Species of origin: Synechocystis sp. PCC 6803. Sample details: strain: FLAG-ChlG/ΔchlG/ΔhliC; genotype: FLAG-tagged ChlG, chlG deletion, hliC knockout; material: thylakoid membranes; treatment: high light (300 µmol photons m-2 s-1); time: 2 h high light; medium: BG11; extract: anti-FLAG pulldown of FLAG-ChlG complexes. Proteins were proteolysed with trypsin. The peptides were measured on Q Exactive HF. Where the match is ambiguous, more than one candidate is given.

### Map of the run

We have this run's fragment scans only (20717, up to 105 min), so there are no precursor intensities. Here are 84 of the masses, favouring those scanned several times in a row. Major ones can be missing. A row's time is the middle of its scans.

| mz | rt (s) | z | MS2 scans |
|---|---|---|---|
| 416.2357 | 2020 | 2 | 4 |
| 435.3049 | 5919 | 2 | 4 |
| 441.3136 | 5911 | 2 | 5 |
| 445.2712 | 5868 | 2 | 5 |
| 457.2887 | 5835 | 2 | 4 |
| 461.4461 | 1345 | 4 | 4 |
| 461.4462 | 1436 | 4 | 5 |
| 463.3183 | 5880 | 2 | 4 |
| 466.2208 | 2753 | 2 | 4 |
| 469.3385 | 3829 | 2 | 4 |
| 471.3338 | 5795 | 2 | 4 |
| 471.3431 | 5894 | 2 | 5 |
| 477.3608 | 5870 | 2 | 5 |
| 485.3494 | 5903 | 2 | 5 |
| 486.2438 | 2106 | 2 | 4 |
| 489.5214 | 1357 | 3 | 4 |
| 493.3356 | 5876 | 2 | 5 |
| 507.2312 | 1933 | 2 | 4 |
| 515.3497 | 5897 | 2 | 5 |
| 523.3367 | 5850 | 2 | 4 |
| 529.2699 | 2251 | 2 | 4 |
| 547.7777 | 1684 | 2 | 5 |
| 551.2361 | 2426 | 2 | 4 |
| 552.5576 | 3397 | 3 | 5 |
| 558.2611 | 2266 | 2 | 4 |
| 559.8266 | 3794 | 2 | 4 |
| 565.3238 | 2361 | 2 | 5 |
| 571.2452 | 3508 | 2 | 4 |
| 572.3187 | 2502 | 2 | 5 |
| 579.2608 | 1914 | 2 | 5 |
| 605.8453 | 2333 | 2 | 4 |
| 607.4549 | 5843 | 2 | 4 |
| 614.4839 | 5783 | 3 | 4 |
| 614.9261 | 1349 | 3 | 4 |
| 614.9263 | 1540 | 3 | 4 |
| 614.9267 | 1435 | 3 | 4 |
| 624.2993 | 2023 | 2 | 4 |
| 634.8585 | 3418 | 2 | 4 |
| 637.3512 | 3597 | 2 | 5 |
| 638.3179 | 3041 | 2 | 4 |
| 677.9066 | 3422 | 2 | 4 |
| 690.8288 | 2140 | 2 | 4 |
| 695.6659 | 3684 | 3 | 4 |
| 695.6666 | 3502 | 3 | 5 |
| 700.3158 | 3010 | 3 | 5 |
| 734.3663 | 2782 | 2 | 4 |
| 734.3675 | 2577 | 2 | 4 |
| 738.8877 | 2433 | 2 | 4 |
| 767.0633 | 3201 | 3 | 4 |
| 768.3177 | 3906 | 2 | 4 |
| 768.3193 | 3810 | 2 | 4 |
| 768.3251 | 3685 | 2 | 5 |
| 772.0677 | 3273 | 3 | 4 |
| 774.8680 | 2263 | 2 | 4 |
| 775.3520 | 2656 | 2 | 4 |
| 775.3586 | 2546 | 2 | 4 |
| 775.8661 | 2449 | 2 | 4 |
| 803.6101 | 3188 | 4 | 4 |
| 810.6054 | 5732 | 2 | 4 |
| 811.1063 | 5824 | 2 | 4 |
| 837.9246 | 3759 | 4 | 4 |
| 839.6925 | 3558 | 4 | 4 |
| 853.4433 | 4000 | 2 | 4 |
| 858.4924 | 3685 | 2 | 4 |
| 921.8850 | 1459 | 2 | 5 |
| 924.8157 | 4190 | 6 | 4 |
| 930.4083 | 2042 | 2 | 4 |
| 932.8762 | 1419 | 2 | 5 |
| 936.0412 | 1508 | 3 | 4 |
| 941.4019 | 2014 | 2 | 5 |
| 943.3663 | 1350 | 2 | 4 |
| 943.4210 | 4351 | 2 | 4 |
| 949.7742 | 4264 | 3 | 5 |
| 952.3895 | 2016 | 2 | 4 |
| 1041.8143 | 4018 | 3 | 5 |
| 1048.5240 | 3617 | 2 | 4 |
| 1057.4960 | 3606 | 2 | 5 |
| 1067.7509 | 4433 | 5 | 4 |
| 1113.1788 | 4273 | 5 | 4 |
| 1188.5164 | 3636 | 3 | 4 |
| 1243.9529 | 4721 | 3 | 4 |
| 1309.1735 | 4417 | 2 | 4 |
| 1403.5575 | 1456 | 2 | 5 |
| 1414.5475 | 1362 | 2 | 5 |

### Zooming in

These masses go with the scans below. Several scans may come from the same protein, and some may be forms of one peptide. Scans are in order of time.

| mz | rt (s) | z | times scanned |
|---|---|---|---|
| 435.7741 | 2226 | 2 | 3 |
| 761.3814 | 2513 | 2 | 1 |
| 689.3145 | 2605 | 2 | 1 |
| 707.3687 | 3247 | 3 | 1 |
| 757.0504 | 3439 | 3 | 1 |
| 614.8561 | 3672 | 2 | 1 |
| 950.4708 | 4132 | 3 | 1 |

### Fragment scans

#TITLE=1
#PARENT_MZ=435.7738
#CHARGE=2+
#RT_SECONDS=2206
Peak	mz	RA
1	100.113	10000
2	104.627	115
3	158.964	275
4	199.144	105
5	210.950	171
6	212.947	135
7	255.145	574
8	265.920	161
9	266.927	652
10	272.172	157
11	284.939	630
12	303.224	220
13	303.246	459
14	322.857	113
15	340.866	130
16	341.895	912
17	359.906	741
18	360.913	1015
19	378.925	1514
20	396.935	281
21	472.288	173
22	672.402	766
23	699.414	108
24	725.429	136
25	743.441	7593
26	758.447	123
Suggested sequence: TLTVAIPR
Probability correct: 60%
Protein: Slr1081 protein (slr1081, P72918), if the peptide is right
Explained peaks: 255.145 -> y2-NH3, 272.172 -> y2

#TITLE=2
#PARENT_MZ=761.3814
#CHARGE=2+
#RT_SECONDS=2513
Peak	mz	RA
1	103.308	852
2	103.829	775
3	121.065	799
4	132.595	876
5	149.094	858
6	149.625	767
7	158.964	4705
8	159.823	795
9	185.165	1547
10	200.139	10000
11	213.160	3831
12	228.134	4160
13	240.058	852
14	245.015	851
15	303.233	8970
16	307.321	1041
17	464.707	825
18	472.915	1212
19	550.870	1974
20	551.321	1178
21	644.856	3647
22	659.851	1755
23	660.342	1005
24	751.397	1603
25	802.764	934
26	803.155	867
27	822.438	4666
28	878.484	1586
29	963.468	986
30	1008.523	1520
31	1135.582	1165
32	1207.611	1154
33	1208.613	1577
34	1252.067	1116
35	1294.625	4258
Suggested sequence: NISDGNVAAEYQIK
Probability correct: 90%
Protein: Uncharacterized transporter sll0640 (sll0640, P72958)
Explained peaks: 200.139 -> a2, 228.134 -> b2, 551.321 -> y4, 751.397 -> y6, 822.438 -> y7, 1207.611 -> y11, 1208.613 -> y11 M+1, 1294.625 -> y12

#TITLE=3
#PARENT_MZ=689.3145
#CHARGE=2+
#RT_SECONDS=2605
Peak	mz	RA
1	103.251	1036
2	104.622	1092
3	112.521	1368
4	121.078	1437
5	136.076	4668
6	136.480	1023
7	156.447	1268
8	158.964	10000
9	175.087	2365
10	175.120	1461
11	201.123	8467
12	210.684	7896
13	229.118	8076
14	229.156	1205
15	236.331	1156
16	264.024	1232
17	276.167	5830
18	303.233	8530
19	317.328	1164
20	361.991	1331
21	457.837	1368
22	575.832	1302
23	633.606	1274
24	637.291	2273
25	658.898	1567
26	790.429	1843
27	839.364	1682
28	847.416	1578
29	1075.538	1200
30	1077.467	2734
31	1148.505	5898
Suggested sequence: VEADDDLLDDTR with an M+1 precursor
Probability correct: 90%
Protein: DNA-directed RNA polymerase subunit beta' (rpoC2, P73334)
Explained peaks: 175.120 -> y1, 201.123 -> a2, 229.118 -> b2, 276.167 -> y2, 847.416 -> y7, 1077.467 -> y9, 1148.505 -> y10

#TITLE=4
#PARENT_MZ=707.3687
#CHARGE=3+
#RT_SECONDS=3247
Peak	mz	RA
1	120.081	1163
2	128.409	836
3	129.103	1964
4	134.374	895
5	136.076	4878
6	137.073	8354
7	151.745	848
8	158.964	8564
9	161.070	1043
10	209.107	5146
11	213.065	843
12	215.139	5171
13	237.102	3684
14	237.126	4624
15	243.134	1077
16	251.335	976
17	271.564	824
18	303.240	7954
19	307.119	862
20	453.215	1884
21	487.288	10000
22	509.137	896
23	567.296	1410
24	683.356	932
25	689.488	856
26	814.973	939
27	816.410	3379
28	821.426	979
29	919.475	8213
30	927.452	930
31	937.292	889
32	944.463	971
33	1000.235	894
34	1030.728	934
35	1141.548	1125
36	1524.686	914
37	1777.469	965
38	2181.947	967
Suggested sequence: EIIIKPGDFYQDVDPGSVK
Probability correct: 60%
Protein: DNA-directed RNA polymerase subunit beta' (rpoC2, P73334), if the peptide is right
Explained peaks: 120.081 -> imm(F), 129.103 -> y1-H2O, 136.076 -> imm(Y), 215.139 -> a2, 243.134 -> b2, 487.288 -> y5, 816.410 -> y8, 927.452 -> y9-NH3, 944.463 -> y9

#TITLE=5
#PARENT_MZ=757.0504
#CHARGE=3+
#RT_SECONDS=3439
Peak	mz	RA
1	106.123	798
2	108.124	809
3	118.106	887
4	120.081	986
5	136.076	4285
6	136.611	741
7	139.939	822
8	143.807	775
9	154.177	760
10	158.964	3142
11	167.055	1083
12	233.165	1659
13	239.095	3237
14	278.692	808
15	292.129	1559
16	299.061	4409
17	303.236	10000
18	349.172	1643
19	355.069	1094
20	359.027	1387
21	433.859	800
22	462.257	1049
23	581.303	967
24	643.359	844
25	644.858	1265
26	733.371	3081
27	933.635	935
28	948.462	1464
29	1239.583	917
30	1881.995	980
Suggested sequence: FLVNEVQTVYQSQGVDISDK
Probability correct: 90%
Protein: DNA-directed RNA polymerase subunit beta' (rpoC2, P73334)
Explained peaks: 120.081 -> imm(F), 136.076 -> imm(Y), 233.165 -> a2, 349.172 -> y3, 462.257 -> y4, 733.371 -> y7, 948.462 -> y9, 1239.583 -> y11

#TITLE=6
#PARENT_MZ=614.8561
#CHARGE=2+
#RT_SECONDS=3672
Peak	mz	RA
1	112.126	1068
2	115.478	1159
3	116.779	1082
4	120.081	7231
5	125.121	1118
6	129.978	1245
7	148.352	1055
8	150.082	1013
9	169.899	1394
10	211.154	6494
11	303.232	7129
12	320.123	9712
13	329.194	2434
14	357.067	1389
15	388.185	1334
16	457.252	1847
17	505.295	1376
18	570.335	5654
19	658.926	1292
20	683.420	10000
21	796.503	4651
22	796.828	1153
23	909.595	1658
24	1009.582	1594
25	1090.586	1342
Suggested sequence: FGDLLLLQGPR
Probability correct: 99%
Protein: Uncharacterized transporter sll0640 (sll0640, P72958)
Explained peaks: 120.081 -> imm(F), 320.123 -> b3, 329.194 -> y3, 457.252 -> y4, 570.335 -> y5, 683.420 -> y6, 796.503 -> y7, 909.595 -> y8

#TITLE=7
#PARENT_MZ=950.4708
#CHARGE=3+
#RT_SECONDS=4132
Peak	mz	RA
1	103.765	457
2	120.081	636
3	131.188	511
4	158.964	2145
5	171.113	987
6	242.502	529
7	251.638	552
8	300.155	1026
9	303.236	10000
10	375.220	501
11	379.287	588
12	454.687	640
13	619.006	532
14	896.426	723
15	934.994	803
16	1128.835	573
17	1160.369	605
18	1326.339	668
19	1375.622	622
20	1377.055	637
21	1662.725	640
Suggested sequence: GIEILADVQFVSAETNNAGPLESSEEK with an M+2 precursor
Probability correct: 60%
Protein: Uncharacterized transporter sll0640 (sll0640, P72958), if the peptide is right
Explained peaks: 120.081 -> imm(F), 171.113 -> b2, 300.155 -> b3, 1375.622 -> y13, 1662.725 -> y16

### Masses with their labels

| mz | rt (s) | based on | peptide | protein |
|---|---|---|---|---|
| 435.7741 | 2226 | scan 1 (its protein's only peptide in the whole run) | TLTVAIPR (uncertain) | Slr1081 protein (P72918), if the peptide is right (rests on one peptide) |
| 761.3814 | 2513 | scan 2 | NISDGNVAAEYQIK | sll0640 |
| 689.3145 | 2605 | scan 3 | VEADDDLLDDTR with an M+1 precursor | rpoC2 |
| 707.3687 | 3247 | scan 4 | EIIIKPGDFYQDVDPGSVK (uncertain) | rpoC2, if the peptide is right |
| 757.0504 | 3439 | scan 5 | FLVNEVQTVYQSQGVDISDK | rpoC2 |
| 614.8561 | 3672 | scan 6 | FGDLLLLQGPR | sll0640 |
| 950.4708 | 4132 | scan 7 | GIEILADVQFVSAETNNAGPLESSEEK with an M+2 precursor (uncertain) | sll0640, if the peptide is right |

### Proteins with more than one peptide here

- Scans 2 and 6: 2 peptides of Uncharacterized transporter sll0640 (sll0640, P72958). These scans cover residues 214-227 and 378-388 of its 612 residues. Scan 7 may belong here too.
- Scans 3 and 5: 2 peptides of DNA-directed RNA polymerase subunit beta' (rpoC2, P73334). These scans cover residues 1092-1111 and 1266-1277 of its 1317 residues. Scan 4 may belong here too.